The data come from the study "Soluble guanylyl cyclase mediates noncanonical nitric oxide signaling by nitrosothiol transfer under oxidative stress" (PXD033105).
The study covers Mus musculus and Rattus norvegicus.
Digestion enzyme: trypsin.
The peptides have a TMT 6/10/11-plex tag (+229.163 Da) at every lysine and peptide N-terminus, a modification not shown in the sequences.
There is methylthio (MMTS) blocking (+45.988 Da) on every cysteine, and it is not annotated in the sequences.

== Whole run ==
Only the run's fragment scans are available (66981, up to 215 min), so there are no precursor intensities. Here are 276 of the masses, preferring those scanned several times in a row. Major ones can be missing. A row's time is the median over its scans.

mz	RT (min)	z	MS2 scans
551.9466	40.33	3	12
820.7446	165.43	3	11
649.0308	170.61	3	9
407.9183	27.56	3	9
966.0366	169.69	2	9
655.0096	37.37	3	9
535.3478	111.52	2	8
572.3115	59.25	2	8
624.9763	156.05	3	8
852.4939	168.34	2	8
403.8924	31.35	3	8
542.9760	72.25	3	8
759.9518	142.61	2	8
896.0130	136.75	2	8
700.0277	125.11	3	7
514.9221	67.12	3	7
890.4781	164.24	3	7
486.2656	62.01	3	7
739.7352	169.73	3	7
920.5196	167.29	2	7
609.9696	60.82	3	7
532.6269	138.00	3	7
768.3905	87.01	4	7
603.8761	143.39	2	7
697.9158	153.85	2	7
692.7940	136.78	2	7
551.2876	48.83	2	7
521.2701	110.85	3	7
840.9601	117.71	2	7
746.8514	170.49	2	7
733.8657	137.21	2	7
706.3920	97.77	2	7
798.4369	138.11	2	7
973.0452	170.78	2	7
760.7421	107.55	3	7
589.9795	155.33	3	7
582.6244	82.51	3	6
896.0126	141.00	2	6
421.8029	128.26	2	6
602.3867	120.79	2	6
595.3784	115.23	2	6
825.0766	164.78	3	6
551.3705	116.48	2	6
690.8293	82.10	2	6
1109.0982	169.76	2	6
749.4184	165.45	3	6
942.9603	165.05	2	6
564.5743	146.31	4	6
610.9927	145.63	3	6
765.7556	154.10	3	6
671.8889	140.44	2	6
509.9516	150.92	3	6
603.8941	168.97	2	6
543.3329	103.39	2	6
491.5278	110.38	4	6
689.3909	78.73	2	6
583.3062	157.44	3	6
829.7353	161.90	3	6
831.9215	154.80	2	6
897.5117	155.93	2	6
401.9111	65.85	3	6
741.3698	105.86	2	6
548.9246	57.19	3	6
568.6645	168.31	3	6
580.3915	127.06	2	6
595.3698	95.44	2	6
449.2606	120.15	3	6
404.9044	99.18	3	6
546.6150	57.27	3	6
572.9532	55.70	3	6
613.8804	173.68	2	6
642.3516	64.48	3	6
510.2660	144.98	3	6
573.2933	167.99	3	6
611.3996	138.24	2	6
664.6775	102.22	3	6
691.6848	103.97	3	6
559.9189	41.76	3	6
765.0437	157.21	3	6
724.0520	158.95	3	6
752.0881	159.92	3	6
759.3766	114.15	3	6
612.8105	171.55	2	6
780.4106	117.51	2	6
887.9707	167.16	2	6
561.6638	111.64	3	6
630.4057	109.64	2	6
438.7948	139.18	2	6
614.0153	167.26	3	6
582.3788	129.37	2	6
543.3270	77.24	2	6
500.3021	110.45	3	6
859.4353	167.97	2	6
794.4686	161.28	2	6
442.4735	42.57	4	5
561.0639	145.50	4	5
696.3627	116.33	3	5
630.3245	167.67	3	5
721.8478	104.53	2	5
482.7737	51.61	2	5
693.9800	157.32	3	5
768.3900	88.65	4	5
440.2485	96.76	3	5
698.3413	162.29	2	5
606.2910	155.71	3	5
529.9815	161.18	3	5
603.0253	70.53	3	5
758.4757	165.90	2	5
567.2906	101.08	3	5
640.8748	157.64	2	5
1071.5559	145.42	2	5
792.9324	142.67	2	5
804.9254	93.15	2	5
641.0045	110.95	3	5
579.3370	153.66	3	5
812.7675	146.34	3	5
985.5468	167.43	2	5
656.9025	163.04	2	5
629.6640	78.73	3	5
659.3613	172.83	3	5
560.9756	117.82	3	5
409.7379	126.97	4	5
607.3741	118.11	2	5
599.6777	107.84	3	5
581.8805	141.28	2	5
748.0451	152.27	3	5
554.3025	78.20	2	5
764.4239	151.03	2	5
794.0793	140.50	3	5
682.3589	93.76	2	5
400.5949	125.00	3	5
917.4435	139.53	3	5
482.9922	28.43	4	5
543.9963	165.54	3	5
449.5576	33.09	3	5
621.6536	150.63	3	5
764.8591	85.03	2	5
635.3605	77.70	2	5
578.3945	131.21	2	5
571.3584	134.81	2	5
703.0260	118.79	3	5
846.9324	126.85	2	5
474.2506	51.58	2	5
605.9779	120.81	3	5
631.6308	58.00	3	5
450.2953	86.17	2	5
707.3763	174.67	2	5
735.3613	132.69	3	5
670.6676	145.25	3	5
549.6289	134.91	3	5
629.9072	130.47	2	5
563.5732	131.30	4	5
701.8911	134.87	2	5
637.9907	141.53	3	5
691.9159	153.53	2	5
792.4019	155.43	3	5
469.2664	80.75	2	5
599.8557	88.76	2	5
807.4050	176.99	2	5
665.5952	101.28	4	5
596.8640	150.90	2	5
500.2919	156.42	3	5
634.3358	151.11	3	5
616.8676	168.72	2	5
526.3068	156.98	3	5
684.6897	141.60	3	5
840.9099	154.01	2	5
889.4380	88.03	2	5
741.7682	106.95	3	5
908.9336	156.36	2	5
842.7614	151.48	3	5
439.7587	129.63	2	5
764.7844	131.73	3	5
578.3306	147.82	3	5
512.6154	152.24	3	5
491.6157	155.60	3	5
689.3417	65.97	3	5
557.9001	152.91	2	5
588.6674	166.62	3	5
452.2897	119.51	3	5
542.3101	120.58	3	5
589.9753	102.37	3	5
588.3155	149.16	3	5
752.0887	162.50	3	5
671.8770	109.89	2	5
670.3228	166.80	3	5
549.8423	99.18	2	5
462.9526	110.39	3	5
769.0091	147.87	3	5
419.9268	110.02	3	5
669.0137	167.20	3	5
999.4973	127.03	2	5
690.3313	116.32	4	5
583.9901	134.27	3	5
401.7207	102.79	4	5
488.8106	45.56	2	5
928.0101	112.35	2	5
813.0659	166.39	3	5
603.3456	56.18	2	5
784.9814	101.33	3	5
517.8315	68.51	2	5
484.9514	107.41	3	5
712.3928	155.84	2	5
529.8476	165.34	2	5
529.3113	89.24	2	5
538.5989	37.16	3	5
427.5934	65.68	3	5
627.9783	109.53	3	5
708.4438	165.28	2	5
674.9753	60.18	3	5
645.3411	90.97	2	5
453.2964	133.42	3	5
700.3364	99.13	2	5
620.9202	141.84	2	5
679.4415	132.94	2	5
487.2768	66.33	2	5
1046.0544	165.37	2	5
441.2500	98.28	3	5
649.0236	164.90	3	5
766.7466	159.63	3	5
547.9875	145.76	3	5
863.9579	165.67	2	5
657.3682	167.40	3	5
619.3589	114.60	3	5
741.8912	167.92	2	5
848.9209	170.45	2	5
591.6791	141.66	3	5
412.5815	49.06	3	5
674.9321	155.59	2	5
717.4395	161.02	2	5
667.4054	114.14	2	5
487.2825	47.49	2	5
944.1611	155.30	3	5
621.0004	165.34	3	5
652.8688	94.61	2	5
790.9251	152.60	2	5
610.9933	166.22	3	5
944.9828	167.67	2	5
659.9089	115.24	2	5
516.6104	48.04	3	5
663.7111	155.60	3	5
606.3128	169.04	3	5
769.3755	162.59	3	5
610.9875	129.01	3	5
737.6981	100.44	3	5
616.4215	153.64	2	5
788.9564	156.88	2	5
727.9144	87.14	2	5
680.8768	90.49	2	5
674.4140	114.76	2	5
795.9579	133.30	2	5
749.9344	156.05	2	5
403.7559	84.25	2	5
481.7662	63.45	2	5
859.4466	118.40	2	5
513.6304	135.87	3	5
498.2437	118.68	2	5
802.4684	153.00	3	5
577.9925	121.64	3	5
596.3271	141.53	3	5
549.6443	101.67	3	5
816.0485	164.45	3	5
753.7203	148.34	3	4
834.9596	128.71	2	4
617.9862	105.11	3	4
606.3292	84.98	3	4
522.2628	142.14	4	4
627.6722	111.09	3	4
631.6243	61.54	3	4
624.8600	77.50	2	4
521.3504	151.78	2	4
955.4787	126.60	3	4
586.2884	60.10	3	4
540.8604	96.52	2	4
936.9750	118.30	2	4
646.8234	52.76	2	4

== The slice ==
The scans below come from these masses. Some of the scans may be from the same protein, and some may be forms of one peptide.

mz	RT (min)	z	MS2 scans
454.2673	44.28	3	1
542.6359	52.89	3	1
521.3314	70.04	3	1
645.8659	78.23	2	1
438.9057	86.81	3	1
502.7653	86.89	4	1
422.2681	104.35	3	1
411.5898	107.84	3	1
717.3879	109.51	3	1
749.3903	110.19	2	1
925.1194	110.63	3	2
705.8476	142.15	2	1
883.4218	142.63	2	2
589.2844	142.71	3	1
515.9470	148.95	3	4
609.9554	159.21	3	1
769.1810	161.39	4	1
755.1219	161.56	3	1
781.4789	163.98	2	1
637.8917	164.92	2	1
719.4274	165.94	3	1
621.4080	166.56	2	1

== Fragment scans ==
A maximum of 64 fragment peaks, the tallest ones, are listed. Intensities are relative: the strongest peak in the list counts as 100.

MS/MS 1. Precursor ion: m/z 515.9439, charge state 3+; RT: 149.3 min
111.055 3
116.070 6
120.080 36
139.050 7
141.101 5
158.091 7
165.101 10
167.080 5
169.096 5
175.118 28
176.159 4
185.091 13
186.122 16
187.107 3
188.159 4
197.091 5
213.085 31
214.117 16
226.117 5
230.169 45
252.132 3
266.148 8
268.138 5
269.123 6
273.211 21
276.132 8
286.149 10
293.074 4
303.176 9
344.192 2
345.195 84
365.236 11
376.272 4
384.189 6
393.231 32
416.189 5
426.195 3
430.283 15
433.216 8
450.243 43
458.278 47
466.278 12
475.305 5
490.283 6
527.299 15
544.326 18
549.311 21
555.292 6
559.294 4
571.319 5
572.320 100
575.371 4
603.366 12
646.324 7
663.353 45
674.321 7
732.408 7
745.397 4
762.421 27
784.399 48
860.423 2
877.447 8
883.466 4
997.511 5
Explained peaks:
* 175.118 = y1
* 303.176 = y2
* 450.243 = y3
* 549.311 = y4
* 663.353 = y5
* 762.421 = y6
* 877.447 = y7
* 345.195 = b1
* 458.278 = b2
* 572.320 = b3
* 784.399 = b5
* 883.466 = b6
* 997.511 = b7
* 158.091 = y1-17
* 286.149 = y2-17
* 433.216 = y3-17
* 646.324 = y5-17
* 745.397 = y6-17
* 860.423 = y7-17
* 555.292 = b3-17
* 430.283 = a2
* 544.326 = a3
* 185.091 = PD-28 internal
* 186.122 = VN-28 internal
* 213.085 = PD internal
* 214.117 = VN internal
* 276.132 = FQ internal
* 426.195 = NPDV internal
* 120.080 = immonium F
* 230.169 = whole tag
Peptide: DLNPDVNVFQR [very strong, 99%]
Protein: V-type proton ATPase 116 kDa subunit a 1 (Atp6v0a1, P25286, Rattus norvegicus)

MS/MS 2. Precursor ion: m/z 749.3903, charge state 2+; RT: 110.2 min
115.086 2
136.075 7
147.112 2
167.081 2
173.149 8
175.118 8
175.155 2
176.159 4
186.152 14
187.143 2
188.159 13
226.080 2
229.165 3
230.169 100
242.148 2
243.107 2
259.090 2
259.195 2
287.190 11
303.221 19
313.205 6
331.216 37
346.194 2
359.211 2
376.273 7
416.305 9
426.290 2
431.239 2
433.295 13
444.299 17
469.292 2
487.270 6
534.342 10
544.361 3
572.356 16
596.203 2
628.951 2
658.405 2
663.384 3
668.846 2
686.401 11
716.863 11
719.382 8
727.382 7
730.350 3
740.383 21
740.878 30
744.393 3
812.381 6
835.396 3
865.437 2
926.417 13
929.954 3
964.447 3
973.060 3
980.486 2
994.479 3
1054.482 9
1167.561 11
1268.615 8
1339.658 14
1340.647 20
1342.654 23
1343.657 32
Explained peaks:
* 376.273 = y1
* 433.295 = y2
* 534.342 = y3
* 663.384 = y4
* 812.381 = y5
* 926.417 = y6
* 1054.482 = y7
* 1167.561 = y8
* 331.216 = b1
* 444.299 = b2
* 572.356 = b3
* 686.401 = b4
* 835.396 = b5
* 426.290 = b2-18
* 303.221 = a1
* 416.305 = a2
* 544.361 = a3
* 658.405 = a4
* 740.383 = precursor-18^2
* 740.878 = precursor-17^2
* 242.148 = LQ internal
* 243.107 = QN internal
* 230.169 = whole tag
Peptide: TLQNCETGK [very strong, 99%]
Protein: ADP-ribose glycohydrolase MACROD1 (Macrod1, Q8K4G6, Rattus norvegicus)

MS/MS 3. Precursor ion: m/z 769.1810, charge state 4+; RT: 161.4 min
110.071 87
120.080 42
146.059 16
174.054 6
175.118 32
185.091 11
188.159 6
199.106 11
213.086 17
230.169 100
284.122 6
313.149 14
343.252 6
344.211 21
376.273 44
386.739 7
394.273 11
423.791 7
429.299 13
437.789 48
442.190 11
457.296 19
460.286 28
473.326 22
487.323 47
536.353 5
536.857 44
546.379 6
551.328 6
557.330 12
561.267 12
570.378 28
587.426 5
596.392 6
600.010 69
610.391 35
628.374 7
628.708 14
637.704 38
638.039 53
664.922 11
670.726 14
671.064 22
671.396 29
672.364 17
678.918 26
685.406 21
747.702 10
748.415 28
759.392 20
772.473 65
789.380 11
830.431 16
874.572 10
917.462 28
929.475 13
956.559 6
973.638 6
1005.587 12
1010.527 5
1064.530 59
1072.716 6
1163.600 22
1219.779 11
Explained peaks:
* 175.118 = y1
* 460.286 = y4
* 672.364 = y6
* 759.392 = y7
* 830.431 = y8
* 917.462 = y9
* 1064.530 = y10
* 1163.600 = y11
* 587.426 = b1
* 394.273 = b3^2
* 874.572 = b4
* 437.789 = b4^2
* 973.638 = b5
* 487.323 = b5^2
* 1072.716 = b6
* 536.857 = b6^2
* 1219.779 = b7
* 610.391 = b7^2
* 678.918 = b8^2
* 600.010 = b12^3
* 637.704 = b13^3
* 1005.587 = b14^2
* 670.726 = b14^3
* 185.091 = PS internal
* 213.086 = PD internal
* 284.122 = PDA internal
* 313.149 = PSQ internal
* 442.190 = PSQE internal
* 110.071 = immonium H
* 120.080 = immonium F
* 230.169 = whole tag
* 638.039 = b13^3+i
* 671.064 = b14^3+i
* 671.396 = b14^3+2i
Peptide: KVTSVVFHPSQELVFSASPDATIR [very strong, 99%]
Protein: Pre-mRNA-processing factor 19 (Prpf19, Q9JMJ4, Rattus norvegicus)

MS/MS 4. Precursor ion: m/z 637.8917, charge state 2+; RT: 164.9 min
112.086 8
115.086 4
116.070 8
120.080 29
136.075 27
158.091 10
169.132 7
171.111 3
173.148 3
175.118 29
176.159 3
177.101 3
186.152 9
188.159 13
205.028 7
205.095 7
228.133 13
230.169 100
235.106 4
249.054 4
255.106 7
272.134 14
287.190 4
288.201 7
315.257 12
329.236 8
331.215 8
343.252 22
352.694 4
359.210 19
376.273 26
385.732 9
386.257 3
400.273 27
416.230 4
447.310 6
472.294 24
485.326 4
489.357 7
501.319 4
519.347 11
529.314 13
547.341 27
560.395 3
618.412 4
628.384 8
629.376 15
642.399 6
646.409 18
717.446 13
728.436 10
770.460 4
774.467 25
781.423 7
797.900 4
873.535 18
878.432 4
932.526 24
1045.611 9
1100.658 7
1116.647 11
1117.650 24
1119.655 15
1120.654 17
Explained peaks:
* 175.118 = y1
* 629.376 = y6
* 728.436 = y7
* 932.526 = y9
* 343.252 = b1
* 400.273 = b2
* 547.341 = b3
* 646.409 = b4
* 717.446 = b5
* 774.467 = b6
* 873.535 = b7
* 1100.658 = b9
* 158.091 = y1-17
* 272.134 = y2-17
* 315.257 = a1
* 519.347 = a3
* 618.412 = a4
* 228.133 = VAG internal
* 112.086 = immonium R-17
* 120.080 = immonium F
* 230.169 = whole tag
Peptide: LGFVAGVINR [very strong, 99%]
Protein: V-type proton ATPase 116 kDa subunit a 1 (Atp6v0a1, P25286, Rattus norvegicus)

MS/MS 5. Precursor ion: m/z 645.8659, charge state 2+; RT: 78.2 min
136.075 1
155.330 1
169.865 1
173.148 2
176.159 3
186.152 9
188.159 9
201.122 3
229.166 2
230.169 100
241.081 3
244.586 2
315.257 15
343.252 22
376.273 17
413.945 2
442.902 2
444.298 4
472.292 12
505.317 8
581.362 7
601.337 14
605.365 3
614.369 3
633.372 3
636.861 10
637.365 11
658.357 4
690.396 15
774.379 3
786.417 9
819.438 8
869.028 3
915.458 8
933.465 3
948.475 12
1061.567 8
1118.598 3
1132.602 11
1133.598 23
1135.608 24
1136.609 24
Explained peaks:
* 376.273 = y1
* 505.317 = y2
* 633.372 = y3
* 690.396 = y4
* 819.438 = y5
* 948.475 = y6
* 343.252 = b1
* 472.292 = b2
* 601.337 = b3
* 658.357 = b4
* 786.417 = b5
* 915.458 = b6
* 315.257 = a1
* 444.298 = a2
* 636.861 = precursor-18^2
* 230.169 = whole tag
* 637.365 = precursor-18^2+i
Peptide: LEEGQEK [very strong, 99%]
Protein: Perilipin (Plin3, A0A8I6A147, Rattus norvegicus)

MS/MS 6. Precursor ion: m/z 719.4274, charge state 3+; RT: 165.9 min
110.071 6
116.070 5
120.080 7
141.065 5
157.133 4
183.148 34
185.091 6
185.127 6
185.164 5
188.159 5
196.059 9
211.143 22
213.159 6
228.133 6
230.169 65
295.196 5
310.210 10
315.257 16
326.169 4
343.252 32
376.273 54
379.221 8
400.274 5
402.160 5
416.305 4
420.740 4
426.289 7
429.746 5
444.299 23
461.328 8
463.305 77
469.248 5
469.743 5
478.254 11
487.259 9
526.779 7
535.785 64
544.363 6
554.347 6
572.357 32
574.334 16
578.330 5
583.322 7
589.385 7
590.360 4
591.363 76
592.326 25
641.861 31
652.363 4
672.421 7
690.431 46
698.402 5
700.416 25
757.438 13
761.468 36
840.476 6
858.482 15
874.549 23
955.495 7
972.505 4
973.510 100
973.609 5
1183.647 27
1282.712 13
Explained peaks:
* 376.273 = y1
* 463.305 = y2
* 591.363 = y3
* 690.431 = y4
* 761.468 = y5
* 874.549 = y6
* 973.609 = y7
* 343.252 = b1
* 444.299 = b2
* 572.357 = b3
* 700.416 = b4
* 757.438 = b5
* 858.482 = b6
* 973.510 = b7
* 1183.647 = b9
* 1282.712 = b10
* 574.334 = y3-17
* 672.421 = y4-18
* 426.289 = b2-18
* 554.347 = b3-18
* 840.476 = b6-18
* 955.495 = b7-18
* 315.257 = a1
* 416.305 = a2
* 544.363 = a3
* 157.133 = LA-28 internal
* 183.148 = PL-28 internal
* 185.127 = LA internal
* 185.164 = LV-28 internal
* 211.143 = PL internal
* 213.159 = LV internal
* 228.133 = VQ internal
* 310.210 = PLV internal
* 326.169 = DPL internal
* 402.160 = QGTD internal
* 230.169 = whole tag
Peptide: ITQQGTDPLVLAVQSK [very strong, 99%]
Protein: Actin filament-associated protein 1 (Afap1, Q8VH46, Rattus norvegicus)

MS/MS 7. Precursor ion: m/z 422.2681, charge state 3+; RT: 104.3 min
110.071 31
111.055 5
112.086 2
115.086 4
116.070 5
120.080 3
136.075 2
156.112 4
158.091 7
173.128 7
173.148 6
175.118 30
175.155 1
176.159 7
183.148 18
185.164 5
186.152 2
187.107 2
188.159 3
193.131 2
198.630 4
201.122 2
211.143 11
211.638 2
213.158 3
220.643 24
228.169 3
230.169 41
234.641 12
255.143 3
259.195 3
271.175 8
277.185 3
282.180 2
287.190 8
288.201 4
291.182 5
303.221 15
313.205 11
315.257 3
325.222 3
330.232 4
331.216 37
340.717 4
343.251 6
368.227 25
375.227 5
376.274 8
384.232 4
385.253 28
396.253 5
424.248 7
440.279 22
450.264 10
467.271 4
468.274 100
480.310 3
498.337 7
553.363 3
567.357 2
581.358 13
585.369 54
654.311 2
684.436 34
Explained peaks:
* 175.118 = y1
* 288.201 = y2
* 385.253 = y3
* 193.131 = y3^2
* 498.337 = y4
* 585.369 = y5
* 684.436 = y6
* 331.216 = b1
* 468.274 = b2
* 234.641 = b2^2
* 581.358 = b3
* 291.182 = b3^2
* 340.717 = b4^2
* 384.232 = b5^2
* 158.091 = y1-17
* 271.175 = y2-17
* 368.227 = y3-17
* 567.357 = y5-18
* 450.264 = b2-18
* 282.180 = b3-18^2
* 375.227 = b5-18^2
* 303.221 = a1
* 440.279 = a2
* 553.363 = a3
* 173.128 = SI-28 internal
* 183.148 = IP-28 internal
* 185.164 = LV-28 internal
* 187.107 = VS internal
* 201.122 = SI internal
* 211.143 = IP internal
* 213.158 = LV internal
* 110.071 = immonium H
* 112.086 = immonium R-17
* 230.169 = whole tag
Peptide: THLVSIPLR [weak, 50%]; or THIVSIPLR [weak, 50%]
Protein: Actin filament-associated protein 1 (Afap1, Q8VH46, Rattus norvegicus)

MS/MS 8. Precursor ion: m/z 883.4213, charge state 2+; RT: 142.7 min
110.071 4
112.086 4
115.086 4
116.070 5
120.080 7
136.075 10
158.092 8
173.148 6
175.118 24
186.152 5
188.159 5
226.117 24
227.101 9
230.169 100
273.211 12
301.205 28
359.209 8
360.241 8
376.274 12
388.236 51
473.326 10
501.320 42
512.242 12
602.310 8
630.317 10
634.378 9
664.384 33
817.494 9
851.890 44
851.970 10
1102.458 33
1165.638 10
Explained peaks:
* 175.118 = y1
* 630.317 = y5
* 1102.458 = y9
* 301.205 = b1
* 388.236 = b2
* 501.320 = b3
* 664.384 = b4
* 158.092 = y1-17
* 512.242 = y4-17
* 273.211 = a1
* 360.241 = a2
* 473.326 = a3
* 226.117 = PQ internal
* 227.101 = PE internal
* 112.086 = immonium R-17
* 136.075 = immonium Y
* 230.169 = whole tag
Peptide: ASLYPCPETPQER [very strong, 99%]
Protein: V-type proton ATPase 116 kDa subunit a 1 (Atp6v0a1, P25286, Rattus norvegicus)

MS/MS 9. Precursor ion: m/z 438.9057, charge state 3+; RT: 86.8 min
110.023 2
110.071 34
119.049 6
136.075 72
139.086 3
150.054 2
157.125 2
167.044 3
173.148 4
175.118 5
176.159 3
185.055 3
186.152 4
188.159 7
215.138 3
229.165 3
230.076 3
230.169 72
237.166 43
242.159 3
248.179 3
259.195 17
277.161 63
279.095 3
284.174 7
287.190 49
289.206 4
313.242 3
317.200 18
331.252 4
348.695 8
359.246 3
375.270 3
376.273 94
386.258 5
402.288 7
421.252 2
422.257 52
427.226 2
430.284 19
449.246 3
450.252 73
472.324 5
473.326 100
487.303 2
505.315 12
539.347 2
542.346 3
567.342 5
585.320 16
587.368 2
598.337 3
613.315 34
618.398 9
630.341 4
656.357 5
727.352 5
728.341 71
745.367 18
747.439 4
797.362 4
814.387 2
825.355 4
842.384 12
Explained peaks:
* 376.273 = y1
* 473.326 = y2
* 237.166 = y2^2
* 587.368 = y3
* 287.190 = b1
* 450.252 = b2
* 613.315 = b3
* 728.341 = b4
* 842.384 = b5
* 359.246 = y1-17
* 825.355 = b5-17
* 259.195 = a1
* 422.257 = a2
* 585.320 = a3
* 814.387 = a5
* 230.076 = DN internal
* 279.095 = YD internal
* 136.075 = immonium Y
* 230.169 = whole tag
Peptide: GYYDNPK [very strong, 99%]
Protein: Malectin (Mlec, Q5FVQ4, Rattus norvegicus)

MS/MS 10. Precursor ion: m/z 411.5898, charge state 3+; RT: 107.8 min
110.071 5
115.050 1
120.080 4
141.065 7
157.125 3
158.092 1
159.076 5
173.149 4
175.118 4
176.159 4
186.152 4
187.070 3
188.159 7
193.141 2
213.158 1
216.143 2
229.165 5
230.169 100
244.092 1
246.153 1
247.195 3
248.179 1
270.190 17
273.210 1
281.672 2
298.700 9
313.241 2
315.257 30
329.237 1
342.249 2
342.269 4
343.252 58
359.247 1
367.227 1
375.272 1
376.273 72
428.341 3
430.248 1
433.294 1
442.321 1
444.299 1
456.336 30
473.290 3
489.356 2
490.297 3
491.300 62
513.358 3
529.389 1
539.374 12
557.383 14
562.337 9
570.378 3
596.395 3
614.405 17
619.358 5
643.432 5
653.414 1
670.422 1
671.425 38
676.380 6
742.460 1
Explained peaks:
* 376.273 = y1
* 491.300 = y2
* 246.153 = y2^2
* 562.337 = y3
* 281.672 = y3^2
* 619.358 = y4
* 676.380 = y5
* 343.252 = b1
* 456.336 = b2
* 557.383 = b3
* 614.405 = b4
* 671.425 = b5
* 742.460 = b6
* 359.247 = y1-17
* 473.290 = y2-18
* 539.374 = b3-18
* 596.395 = b4-18
* 653.414 = b5-18
* 315.257 = a1
* 428.341 = a2
* 529.389 = a3
* 643.432 = a5
* 115.050 = GG internal
* 141.065 = TG-18 internal
* 159.076 = TG internal
* 187.070 = AD internal
* 244.092 = GAD internal
* 230.169 = whole tag
Peptide: ILTGGADK [very strong, 99%]
Protein: Pre-mRNA-processing factor 19 (Prpf19, Q9JMJ4, Rattus norvegicus)

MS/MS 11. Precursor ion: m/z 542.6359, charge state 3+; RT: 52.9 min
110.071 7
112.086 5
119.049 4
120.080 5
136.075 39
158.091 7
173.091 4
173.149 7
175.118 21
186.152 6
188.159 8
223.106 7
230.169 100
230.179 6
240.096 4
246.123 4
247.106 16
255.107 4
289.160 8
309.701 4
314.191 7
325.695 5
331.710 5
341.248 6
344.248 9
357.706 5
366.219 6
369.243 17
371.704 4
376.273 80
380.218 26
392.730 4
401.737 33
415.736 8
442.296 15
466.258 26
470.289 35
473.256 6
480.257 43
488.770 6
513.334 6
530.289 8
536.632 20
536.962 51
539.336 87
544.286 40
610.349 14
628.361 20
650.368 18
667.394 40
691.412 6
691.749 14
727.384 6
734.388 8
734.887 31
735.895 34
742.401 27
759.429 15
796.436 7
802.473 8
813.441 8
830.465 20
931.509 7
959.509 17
Explained peaks:
* 376.273 = y1
* 539.336 = y2
* 667.394 = y3
* 796.436 = y4
* 759.429 = b5
* 380.218 = b5^2
* 830.465 = b6
* 415.736 = b6^2
* 959.509 = b7
* 480.257 = b7^2
* 544.286 = b8^2
* 650.368 = y3-17
* 470.289 = b2-17
* 628.361 = b4-17
* 314.191 = b4-18^2
* 742.401 = b5-17
* 371.704 = b5-17^2
* 813.441 = b6-17
* 802.473 = a6
* 931.509 = a7
* 536.632 = precursor-18^3
* 536.962 = precursor-17^3
* 173.091 = TA internal
* 112.086 = immonium R-17
* 136.075 = immonium Y
* 230.169 = whole tag
Peptide: RTASNAEQYK [very strong, 99%]
Protein: Actin filament-associated protein 1 (Afap1, Q8VH46, Rattus norvegicus)

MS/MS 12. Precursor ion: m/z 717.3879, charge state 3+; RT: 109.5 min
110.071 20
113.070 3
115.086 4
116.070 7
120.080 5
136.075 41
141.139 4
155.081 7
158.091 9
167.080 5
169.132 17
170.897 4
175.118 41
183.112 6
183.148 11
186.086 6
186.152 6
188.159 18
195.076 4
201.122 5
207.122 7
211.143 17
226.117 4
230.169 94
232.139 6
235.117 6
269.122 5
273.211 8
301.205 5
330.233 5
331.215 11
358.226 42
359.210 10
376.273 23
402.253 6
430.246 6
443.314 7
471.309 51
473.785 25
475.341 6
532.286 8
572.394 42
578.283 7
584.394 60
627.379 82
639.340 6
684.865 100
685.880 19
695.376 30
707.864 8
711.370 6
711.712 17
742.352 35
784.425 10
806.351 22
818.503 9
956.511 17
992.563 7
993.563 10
Explained peaks:
* 175.118 = y1
* 232.139 = y2
* 784.425 = y8
* 956.511 = y10
* 358.226 = b1
* 471.309 = b2
* 584.394 = b3
* 818.503 = b5
* 473.785 = b6^2
* 158.091 = y1-17
* 639.340 = b9-18^2
* 330.233 = a1
* 443.314 = a2
* 711.712 = precursor-17^3
* 226.117 = AGP internal
* 110.071 = immonium H
* 230.169 = whole tag
Peptide: QILPHQM[Oxidation]TTAGPVLGEGR [very strong, 99%]
Protein: F-box/WD repeat-containing protein 5 (Fbxw5, Q4KLI9, Rattus norvegicus)

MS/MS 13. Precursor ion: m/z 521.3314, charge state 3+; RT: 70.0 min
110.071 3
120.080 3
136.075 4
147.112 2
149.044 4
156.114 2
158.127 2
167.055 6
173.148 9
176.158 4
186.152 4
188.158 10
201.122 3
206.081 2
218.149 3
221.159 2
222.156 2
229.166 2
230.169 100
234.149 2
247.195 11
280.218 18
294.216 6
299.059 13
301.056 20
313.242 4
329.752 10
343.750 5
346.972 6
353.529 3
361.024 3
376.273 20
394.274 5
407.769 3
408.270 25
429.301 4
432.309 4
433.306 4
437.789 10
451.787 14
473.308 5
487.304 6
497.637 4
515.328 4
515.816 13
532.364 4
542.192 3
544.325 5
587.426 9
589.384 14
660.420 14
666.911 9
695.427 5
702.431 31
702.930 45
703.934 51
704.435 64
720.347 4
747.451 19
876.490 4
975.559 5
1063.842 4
Explained peaks:
* 376.273 = y1
* 532.364 = y3
* 589.384 = y4
* 660.420 = y5
* 747.451 = y6
* 876.490 = y7
* 975.559 = y8
* 587.426 = b1
* 294.216 = b1^2
* 343.750 = b2^2
* 408.270 = b3^2
* 451.787 = b4^2
* 487.304 = b5^2
* 515.816 = b6^2
* 544.325 = b7^2
* 515.328 = precursor-18^3
* 230.169 = whole tag
Peptide: KVESAGGVK [very strong, 99%]
Protein: Actin filament-associated protein 1 (Afap1, Q8VH46, Rattus norvegicus)

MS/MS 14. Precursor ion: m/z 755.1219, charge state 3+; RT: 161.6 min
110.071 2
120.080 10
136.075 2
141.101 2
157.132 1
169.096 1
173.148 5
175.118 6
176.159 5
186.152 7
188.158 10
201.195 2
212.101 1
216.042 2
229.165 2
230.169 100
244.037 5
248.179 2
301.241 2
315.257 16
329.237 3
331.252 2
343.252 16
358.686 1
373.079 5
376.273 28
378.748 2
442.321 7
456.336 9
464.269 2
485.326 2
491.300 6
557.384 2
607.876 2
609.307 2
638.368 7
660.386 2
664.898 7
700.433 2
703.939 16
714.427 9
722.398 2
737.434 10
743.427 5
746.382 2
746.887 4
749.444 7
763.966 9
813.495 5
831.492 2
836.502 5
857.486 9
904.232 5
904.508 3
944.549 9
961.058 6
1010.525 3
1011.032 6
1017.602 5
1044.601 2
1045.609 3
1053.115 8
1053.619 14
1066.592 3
Relative to scan 10, this peptide measures about 1030.60 Da heavier. The peaks in common include that scan's b1, b2, b3, y1 and y2.
Explained peaks:
* 376.273 = y1
* 491.300 = y2
* 638.368 = y3
* 737.434 = y4
* 836.502 = y5
* 703.939 = y8^2
* 904.508 = y13^2
* 961.058 = y14^2
* 343.252 = b1
* 456.336 = b2
* 557.384 = b3
* 857.486 = b7
* 607.876 = b8^2
* 664.898 = b9^2
* 714.427 = b10^2
* 763.966 = b11^2
* 813.495 = b12^2
* 944.549 = b14^2
* 315.257 = a1
* 749.444 = precursor-17^3
* 120.080 = immonium F
* 230.169 = whole tag
Peptide: ILTGGADKNVVVFDK [very strong, 99%]
Protein: Pre-mRNA-processing factor 19 (Prpf19, Q9JMJ4, Rattus norvegicus)

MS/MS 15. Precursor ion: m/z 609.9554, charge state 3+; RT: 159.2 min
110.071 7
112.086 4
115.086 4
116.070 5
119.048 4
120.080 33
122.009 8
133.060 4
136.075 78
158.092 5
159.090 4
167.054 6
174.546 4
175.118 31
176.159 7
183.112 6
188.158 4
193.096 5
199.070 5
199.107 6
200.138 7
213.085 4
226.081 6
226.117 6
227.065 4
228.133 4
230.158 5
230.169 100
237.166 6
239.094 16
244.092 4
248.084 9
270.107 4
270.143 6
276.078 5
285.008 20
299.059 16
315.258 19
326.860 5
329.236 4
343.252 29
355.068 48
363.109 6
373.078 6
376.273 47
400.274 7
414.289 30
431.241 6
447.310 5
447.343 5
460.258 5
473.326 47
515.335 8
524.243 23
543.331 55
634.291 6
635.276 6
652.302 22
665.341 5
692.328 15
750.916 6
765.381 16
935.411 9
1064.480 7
Explained peaks:
* 175.118 = y1
* 524.243 = y4
* 652.302 = y5
* 765.381 = y6
* 343.252 = b1
* 414.289 = b2
* 543.331 = b3
* 692.328 = b4
* 935.411 = b6
* 158.092 = y1-17
* 634.291 = y5-18
* 635.276 = y5-17
* 315.258 = a1
* 515.335 = a3
* 112.086 = immonium R-17
* 136.075 = immonium Y
* 230.169 = whole tag
Peptide: LAECQDQLQGYER [very strong, 99%]
Protein: Outer dense fiber protein 2 (Odf2, Q6AYX5, Rattus norvegicus)

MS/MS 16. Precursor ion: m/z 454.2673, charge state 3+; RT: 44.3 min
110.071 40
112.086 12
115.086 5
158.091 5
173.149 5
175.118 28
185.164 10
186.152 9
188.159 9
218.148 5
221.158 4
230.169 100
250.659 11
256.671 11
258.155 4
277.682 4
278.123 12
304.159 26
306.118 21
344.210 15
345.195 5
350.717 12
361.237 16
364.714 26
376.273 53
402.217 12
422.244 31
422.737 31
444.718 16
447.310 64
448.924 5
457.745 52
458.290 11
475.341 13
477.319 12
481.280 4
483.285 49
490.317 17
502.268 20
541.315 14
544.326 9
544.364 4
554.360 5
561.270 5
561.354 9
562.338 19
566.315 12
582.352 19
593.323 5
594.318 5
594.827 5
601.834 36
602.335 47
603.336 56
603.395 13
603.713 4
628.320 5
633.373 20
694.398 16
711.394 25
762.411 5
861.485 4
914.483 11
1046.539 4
Explained peaks:
* 376.273 = y1
* 447.310 = y2
* 562.338 = y3
* 633.373 = y4
* 762.411 = y5
* 861.485 = y6
* 344.210 = b1
* 250.659 = b2^2
* 364.714 = b4^2
* 914.483 = b6
* 457.745 = b6^2
* 544.326 = y3-18
* 483.285 = b2-17
* 582.352 = b3-17
* 711.394 = b4-17
* 112.086 = immonium R-17
* 230.169 = whole tag
Peptide: NRVEADAK [very strong, 99%]
Protein: Actin filament-associated protein 1 (Afap1, Q8VH46, Rattus norvegicus)

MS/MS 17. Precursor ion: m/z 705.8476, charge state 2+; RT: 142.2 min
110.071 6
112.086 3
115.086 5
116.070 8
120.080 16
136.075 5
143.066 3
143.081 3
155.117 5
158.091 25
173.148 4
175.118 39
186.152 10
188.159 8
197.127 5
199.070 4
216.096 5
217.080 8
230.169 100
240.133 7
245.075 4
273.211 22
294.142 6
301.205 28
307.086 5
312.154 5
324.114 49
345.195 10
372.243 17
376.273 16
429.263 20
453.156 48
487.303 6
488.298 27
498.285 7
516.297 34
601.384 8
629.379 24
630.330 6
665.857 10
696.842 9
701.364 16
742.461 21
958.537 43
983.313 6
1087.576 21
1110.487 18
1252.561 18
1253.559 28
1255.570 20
Explained peaks:
* 175.118 = y1
* 324.114 = y2
* 453.156 = y3
* 1110.487 = y10
* 301.205 = b1
* 372.243 = b2
* 429.263 = b3
* 516.297 = b4
* 629.379 = b5
* 742.461 = b6
* 958.537 = b8
* 1087.576 = b9
* 158.091 = y1-17
* 307.086 = y2-17
* 498.285 = b4-18
* 273.211 = a1
* 488.298 = a4
* 601.384 = a5
* 696.842 = precursor-18^2
* 199.070 = TD-18 internal
* 216.096 = AGS internal
* 217.080 = TD internal
* 245.075 = DE internal
* 112.086 = immonium R-17
* 230.169 = whole tag
Peptide: AAGSLLTDECR [very strong, 99%]
Protein: ADP-ribose glycohydrolase MACROD1 (Macrod1, Q8K4G6, Rattus norvegicus)

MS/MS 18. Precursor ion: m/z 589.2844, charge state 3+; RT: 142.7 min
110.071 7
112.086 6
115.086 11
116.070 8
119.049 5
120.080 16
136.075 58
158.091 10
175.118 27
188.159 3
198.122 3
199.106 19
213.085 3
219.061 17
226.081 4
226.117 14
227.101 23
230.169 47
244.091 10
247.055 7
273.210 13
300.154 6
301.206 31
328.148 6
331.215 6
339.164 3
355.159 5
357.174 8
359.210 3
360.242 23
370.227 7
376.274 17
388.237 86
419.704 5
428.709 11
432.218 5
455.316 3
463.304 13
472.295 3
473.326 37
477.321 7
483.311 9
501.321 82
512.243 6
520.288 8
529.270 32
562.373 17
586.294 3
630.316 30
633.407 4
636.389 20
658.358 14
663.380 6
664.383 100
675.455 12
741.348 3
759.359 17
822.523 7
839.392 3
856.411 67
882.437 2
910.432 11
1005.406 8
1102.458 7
The same neutral mass as scan 8, in a different charge state and at about the same time. The peaks in common include scan 8's b1, b2, b3, b4, y1, y5 and y9.
Explained peaks:
* 175.118 = y1
* 432.218 = y3
* 529.270 = y4
* 630.316 = y5
* 759.359 = y6
* 856.411 = y7
* 428.709 = y7^2
* 1005.406 = y8
* 1102.458 = y9
* 301.206 = b1
* 388.237 = b2
* 501.321 = b3
* 664.383 = b4
* 910.432 = b6
* 158.091 = y1-17
* 512.243 = y4-17
* 741.348 = y6-18
* 839.392 = y7-17
* 419.704 = y7-18^2
* 370.227 = b2-18
* 483.311 = b3-18
* 273.210 = a1
* 360.242 = a2
* 473.326 = a3
* 636.389 = a4
* 882.437 = a6
* 198.122 = PQ-28 internal
* 199.106 = TP internal
* 219.061 = PC-28 internal
* 226.117 = PQ internal
* 227.101 = PE internal
* 247.055 = PC internal
* 328.148 = PET internal
* 355.159 = PQE internal
* 112.086 = immonium R-17
* 136.075 = immonium Y
* 230.169 = whole tag
Peptide: ASLYPCPETPQER [very strong, 99%]
Protein: V-type proton ATPase 116 kDa subunit a 1 (Atp6v0a1, P25286, Rattus norvegicus)

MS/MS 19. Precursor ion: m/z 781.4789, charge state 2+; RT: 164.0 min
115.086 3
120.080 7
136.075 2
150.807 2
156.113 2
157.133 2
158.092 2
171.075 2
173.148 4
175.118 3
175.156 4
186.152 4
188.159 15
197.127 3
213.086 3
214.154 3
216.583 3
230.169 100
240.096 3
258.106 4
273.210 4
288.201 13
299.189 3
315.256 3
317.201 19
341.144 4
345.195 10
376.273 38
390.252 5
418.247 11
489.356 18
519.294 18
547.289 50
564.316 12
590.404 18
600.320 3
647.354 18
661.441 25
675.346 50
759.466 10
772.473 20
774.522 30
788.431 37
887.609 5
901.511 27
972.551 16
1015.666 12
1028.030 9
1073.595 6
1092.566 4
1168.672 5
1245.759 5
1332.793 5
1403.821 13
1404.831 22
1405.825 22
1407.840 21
Explained peaks:
* 376.273 = y1
* 489.356 = y2
* 590.404 = y3
* 661.441 = y4
* 774.522 = y5
* 887.609 = y6
* 1015.666 = y7
* 1245.759 = y9
* 317.201 = b1
* 418.247 = b2
* 547.289 = b3
* 675.346 = b4
* 788.431 = b5
* 901.511 = b6
* 972.551 = b7
* 1073.595 = b8
* 1168.672 = b9-18
* 390.252 = a2
* 519.294 = a3
* 647.354 = a4
* 772.473 = precursor-18^2
* 240.096 = EQ-18 internal
* 258.106 = EQ internal
* 230.169 = whole tag
Peptide: STEQILATLK [very strong, 99%]
Protein: Pre-mRNA-processing factor 19 (Prpf19, Q9JMJ4, Rattus norvegicus)

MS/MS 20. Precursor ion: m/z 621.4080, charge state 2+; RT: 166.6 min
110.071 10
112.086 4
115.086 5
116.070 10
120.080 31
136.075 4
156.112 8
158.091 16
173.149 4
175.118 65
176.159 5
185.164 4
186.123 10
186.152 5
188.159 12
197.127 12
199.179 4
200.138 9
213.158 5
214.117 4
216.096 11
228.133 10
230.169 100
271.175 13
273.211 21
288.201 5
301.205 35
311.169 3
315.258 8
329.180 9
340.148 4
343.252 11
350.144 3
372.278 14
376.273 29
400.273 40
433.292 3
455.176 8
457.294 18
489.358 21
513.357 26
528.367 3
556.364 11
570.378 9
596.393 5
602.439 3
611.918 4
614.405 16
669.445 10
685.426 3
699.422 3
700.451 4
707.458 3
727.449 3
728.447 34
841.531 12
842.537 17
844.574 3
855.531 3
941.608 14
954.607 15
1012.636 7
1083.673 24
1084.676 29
Explained peaks:
* 175.118 = y1
* 288.201 = y2
* 842.537 = y7
* 941.608 = y8
* 301.205 = b1
* 400.273 = b2
* 513.357 = b3
* 614.405 = b4
* 728.447 = b5
* 841.531 = b6
* 954.607 = b7
* 158.091 = y1-17
* 271.175 = y2-17
* 596.393 = b4-18
* 273.211 = a1
* 372.278 = a2
* 700.451 = a5
* 185.164 = VL-28 internal
* 200.138 = NI-28 internal
* 213.158 = VL internal
* 216.096 = TN internal
* 228.133 = NI internal
* 311.169 = LTN-18 internal
* 329.180 = LTN internal
* 112.086 = immonium R-17
* 230.169 = whole tag
Peptide: AVLTNILLR [very strong, 99%]
Protein: Actin filament-associated protein 1 (Afap1, Q8VH46, Rattus norvegicus)

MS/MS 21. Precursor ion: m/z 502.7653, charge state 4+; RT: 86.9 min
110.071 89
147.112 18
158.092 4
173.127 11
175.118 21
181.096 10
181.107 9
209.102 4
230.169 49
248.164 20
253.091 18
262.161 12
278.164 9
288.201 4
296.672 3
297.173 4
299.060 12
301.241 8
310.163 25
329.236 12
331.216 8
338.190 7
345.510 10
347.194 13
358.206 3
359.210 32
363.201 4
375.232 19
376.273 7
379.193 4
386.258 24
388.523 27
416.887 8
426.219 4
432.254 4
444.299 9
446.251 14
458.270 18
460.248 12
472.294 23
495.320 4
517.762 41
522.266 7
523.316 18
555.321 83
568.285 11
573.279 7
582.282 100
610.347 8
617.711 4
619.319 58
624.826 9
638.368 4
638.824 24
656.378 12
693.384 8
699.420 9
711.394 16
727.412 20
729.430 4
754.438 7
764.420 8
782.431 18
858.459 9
Explained peaks:
* 175.118 = y1
* 288.201 = y2
* 375.232 = y3
* 522.266 = y4
* 619.319 = y5
* 310.163 = y5^2
* 329.236 = b1
* 386.258 = b2
* 523.316 = b3
* 262.161 = b3^2
* 610.347 = b4
* 711.394 = b5
* 782.431 = b6
* 460.248 = b7^2
* 517.762 = b8^2
* 345.510 = b8^3
* 582.282 = b9^2
* 388.523 = b9^3
* 638.824 = b10^2
* 426.219 = b10^3
* 158.092 = y1-17
* 358.206 = y3-17
* 458.270 = y4-64
* 555.321 = y5-64
* 278.164 = y5-64^2
* 296.672 = b4-18^2
* 693.384 = b5-18
* 347.194 = b5-18^2
* 764.420 = b6-18
* 573.279 = b9-18^2
* 301.241 = a1
* 495.320 = a3
* 754.438 = a6
* 181.107 = AH-28 internal
* 209.102 = AH internal
* 253.091 = HD internal
* 110.071 = immonium H
* 230.169 = whole tag
Peptide: VGHSTAHDEIIPM[Oxidation]SIR [very strong, 99%]
Protein: Malectin (Mlec, Q5FVQ4, Rattus norvegicus)

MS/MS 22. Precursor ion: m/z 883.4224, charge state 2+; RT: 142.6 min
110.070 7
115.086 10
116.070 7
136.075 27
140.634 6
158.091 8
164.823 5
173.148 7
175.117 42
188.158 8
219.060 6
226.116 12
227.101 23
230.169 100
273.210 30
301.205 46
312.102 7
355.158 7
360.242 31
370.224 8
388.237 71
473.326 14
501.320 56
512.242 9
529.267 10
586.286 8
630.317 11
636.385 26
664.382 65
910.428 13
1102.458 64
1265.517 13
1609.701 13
Same neutral mass as scan 18, in a different charge state and at about the same time. Recurring here: that scan's b2, b3, b4, b6, y1, y4, y5 and y9.
Explained peaks:
* 175.117 = y1
* 529.267 = y4
* 630.317 = y5
* 1102.458 = y9
* 1265.517 = y10
* 301.205 = b1
* 388.237 = b2
* 501.320 = b3
* 664.382 = b4
* 910.428 = b6
* 158.091 = y1-17
* 512.242 = y4-17
* 370.224 = b2-18
* 273.210 = a1
* 360.242 = a2
* 473.326 = a3
* 636.385 = a4
* 226.116 = PQ internal
* 227.101 = PE internal
* 355.158 = PQE internal
* 136.075 = immonium Y
* 230.169 = whole tag
Peptide: ASLYPCPETPQER [very strong, 99%]
Protein: V-type proton ATPase 116 kDa subunit a 1 (Atp6v0a1, P25286, Rattus norvegicus)

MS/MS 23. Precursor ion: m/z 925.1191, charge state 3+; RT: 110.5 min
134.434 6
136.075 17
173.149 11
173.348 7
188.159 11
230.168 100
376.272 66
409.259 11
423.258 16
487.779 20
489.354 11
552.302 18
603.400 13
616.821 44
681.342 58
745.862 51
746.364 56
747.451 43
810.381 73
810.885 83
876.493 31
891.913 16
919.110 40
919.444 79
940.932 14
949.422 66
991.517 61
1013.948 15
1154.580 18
Explained peaks:
* 376.272 = y1
* 489.354 = y2
* 603.400 = y3
* 747.451 = y5
* 876.493 = y6
* 991.517 = y7
* 1154.580 = y8
* 423.258 = b3^2
* 487.779 = b4^2
* 552.302 = b5^2
* 616.821 = b6^2
* 681.342 = b7^2
* 745.862 = b8^2
* 810.381 = b9^2
* 891.913 = b10^2
* 949.422 = b11^2
* 1013.948 = b12^2
* 919.110 = precursor-18^3
* 919.444 = precursor-17^3
* 136.075 = immonium Y
* 230.168 = whole tag
* 746.364 = b8^2+i
* 810.885 = b9^2+i
Peptide: KEEEEEEEEYDEGSNLK [very strong, 99%]
Protein: Malectin (Mlec, Q5FVQ4, Rattus norvegicus)

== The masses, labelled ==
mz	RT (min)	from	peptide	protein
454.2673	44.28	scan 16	NRVEADAK	Afap1
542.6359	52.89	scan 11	RTASNAEQYK	Afap1
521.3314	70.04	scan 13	KVESAGGVK	Afap1
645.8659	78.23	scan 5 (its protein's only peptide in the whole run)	LEEGQEK	Plin3 (rests on one peptide)
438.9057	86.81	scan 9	GYYDNPK	Mlec
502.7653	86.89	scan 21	VGHSTAHDEIIPM[Oxidation]SIR	Mlec
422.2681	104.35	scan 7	THLVSIPLR (I or L uncertain)	Afap1
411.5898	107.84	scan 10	ILTGGADK	Prpf19
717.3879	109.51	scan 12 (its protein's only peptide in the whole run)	QILPHQM[Oxidation]TTAGPVLGEGR	Fbxw5 (rests on one peptide)
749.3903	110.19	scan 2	TLQNCETGK	Macrod1
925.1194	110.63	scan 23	KEEEEEEEEYDEGSNLK	Mlec
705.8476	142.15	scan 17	AAGSLLTDECR	Macrod1
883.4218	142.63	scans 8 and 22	ASLYPCPETPQER	Atp6v0a1
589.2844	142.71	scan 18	ASLYPCPETPQER	Atp6v0a1
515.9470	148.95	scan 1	DLNPDVNVFQR	Atp6v0a1
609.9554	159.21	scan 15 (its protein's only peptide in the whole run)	LAECQDQLQGYER	Odf2 (rests on one peptide)
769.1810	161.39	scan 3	KVTSVVFHPSQELVFSASPDATIR	Prpf19
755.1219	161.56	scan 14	ILTGGADKNVVVFDK	Prpf19
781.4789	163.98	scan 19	STEQILATLK	Prpf19
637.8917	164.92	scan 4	LGFVAGVINR	Atp6v0a1
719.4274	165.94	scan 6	ITQQGTDPLVLAVQSK	Afap1
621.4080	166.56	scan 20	AVLTNILLR	Afap1

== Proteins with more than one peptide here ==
- Scans 1, 4, 8, 18 and 22: 3 peptides of V-type proton ATPase 116 kDa subunit a 1 (Atp6v0a1, P25286, Rattus norvegicus). These scans cover residues 39-49, 168-177 and 242-254 of its 838 residues.
- Scans 2 and 17: 2 peptides of ADP-ribose glycohydrolase MACROD1 (Macrod1, Q8K4G6, Rattus norvegicus). These scans cover residues 123-142 of its 258 residues.
- Scans 3, 10, 14 and 19: 4 peptides of Pre-mRNA-processing factor 19 (Prpf19, Q9JMJ4, Rattus norvegicus). These scans cover residues 237-261 and 266-289 of its 504 residues.
- Scans 6, 7, 11, 13, 16 and 20: 6 peptides of Actin filament-associated protein 1 (Afap1, Q8VH46, Rattus norvegicus). These scans cover residues 29-37, 218-233, 386-394, 537-555 and 559-566 of its 731 residues.
- Scans 9, 21 and 23: 3 peptides of Malectin (Mlec, Q5FVQ4, Rattus norvegicus). These scans cover residues 158-173, 197-203 and 229-245 of its 291 residues.